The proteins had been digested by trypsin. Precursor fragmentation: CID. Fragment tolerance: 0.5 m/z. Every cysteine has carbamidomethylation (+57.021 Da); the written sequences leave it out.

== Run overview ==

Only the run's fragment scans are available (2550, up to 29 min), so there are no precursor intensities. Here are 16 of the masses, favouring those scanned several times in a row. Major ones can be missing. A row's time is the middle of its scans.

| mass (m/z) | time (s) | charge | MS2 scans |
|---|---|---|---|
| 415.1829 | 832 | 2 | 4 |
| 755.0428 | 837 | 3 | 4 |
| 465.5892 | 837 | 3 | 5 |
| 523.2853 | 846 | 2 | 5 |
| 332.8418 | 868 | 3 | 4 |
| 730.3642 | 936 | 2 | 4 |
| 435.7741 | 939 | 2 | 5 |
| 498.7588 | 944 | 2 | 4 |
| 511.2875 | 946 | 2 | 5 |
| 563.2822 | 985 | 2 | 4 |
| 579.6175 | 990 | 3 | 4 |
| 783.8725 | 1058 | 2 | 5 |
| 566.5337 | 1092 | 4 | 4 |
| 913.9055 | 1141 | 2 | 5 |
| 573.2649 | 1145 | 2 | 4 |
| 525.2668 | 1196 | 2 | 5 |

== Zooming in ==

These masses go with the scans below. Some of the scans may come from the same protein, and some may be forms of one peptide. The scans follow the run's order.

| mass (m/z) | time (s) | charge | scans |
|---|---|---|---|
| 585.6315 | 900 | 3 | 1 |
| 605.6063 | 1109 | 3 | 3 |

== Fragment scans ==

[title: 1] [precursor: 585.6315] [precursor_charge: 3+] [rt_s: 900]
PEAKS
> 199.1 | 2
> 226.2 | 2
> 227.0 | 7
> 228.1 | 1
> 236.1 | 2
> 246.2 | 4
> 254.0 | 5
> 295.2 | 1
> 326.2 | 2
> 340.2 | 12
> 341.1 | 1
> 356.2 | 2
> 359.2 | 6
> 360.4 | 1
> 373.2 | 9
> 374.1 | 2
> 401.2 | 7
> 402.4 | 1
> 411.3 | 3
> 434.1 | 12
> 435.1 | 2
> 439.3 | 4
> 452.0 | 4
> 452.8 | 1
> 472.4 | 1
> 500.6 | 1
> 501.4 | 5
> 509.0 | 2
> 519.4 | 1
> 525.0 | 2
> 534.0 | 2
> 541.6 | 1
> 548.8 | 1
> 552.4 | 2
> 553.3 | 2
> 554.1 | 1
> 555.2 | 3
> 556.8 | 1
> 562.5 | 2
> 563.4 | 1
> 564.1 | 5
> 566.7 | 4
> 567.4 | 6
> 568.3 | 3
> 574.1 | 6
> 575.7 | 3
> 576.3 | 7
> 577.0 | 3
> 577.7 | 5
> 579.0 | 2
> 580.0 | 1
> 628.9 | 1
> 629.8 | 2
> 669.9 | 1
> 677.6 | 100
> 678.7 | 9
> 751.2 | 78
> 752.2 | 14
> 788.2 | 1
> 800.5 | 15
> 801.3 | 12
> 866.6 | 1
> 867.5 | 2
Marked peaks: none
Best hit: unassigned

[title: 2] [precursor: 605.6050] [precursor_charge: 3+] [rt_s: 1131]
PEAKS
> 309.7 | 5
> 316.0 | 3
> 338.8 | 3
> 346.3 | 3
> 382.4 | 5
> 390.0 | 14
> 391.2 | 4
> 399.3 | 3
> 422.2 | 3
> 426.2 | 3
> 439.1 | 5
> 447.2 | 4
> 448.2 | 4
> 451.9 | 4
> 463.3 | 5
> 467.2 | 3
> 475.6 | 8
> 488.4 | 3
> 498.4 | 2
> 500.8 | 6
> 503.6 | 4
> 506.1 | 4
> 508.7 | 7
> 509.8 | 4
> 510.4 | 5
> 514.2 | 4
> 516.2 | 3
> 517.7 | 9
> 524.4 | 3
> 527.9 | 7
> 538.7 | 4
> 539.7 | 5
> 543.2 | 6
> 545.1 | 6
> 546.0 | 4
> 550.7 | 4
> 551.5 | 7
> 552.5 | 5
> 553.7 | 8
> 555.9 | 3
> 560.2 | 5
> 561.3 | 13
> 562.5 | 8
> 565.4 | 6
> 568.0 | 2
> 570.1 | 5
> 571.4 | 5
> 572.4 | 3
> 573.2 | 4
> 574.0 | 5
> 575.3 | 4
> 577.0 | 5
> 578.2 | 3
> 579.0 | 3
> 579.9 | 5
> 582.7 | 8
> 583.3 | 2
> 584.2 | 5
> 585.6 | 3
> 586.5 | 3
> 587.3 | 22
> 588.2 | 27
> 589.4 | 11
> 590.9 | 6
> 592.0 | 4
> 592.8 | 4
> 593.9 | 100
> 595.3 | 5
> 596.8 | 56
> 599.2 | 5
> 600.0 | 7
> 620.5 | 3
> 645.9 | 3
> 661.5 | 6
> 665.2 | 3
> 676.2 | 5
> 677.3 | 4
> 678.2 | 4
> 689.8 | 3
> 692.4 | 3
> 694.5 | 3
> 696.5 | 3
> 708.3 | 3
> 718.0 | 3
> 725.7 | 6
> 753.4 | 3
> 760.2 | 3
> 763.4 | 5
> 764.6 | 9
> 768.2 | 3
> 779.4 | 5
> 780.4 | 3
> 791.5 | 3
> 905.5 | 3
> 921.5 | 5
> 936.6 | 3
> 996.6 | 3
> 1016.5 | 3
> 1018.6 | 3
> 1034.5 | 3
Marked peaks: none
Best hit: unidentified

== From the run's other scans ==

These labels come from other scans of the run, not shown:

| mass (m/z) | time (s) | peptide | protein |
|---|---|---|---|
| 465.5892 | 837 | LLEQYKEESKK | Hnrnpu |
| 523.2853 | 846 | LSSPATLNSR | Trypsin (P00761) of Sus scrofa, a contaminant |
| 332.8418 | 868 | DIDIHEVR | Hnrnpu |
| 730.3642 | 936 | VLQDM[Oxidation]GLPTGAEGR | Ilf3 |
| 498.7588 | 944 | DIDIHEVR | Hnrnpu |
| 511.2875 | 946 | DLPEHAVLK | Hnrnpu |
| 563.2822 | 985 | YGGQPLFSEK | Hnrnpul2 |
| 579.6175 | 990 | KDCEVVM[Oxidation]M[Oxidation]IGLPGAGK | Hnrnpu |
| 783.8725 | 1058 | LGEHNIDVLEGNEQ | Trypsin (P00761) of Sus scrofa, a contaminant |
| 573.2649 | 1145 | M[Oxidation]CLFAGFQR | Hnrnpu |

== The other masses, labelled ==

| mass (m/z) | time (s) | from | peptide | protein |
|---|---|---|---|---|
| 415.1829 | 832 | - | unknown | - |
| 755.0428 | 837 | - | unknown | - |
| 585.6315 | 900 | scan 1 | unknown | - |
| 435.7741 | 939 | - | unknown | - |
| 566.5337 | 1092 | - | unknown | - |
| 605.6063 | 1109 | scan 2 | unknown | - |
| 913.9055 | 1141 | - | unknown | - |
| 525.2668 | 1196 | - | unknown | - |